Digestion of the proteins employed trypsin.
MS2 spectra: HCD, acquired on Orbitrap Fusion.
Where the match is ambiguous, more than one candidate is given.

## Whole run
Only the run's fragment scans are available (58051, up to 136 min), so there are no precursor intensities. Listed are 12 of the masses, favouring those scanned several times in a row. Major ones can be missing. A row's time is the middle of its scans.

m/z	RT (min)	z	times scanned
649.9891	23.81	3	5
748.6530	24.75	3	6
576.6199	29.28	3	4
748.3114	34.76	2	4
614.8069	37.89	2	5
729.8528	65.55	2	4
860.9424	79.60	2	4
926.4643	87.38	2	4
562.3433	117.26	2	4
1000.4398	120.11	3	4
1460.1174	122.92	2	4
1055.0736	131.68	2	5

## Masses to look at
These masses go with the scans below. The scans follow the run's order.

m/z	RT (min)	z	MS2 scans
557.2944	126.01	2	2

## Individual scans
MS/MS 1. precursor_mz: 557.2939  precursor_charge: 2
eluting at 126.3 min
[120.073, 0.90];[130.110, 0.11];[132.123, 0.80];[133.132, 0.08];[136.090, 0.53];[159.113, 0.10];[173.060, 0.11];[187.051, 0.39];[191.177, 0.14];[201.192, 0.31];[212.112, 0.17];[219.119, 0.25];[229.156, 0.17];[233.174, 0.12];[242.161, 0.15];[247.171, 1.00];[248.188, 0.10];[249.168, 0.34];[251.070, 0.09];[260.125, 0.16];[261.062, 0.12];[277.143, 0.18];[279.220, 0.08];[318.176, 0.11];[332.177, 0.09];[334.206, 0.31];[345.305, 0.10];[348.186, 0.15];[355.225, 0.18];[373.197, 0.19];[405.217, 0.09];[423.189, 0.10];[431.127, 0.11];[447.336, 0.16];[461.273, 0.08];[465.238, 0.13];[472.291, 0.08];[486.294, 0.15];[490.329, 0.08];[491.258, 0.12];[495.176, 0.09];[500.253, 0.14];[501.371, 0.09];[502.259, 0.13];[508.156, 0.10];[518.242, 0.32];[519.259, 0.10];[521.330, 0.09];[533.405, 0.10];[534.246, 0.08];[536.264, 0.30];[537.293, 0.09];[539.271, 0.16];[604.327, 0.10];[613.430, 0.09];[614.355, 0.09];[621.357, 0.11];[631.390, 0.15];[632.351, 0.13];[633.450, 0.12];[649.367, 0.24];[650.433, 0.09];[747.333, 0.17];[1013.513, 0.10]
Putative peptide: YLSTALFADL, probability 80%
Peak assignments: {"249.168": "a2", "518.242": "b5-H2O", "536.264": "b5", "649.367": "b6", "465.238": "b4", "621.357": "a6", "318.176": "y3"}

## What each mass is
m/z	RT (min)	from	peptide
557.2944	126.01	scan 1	YLSTALFADL (uncertain)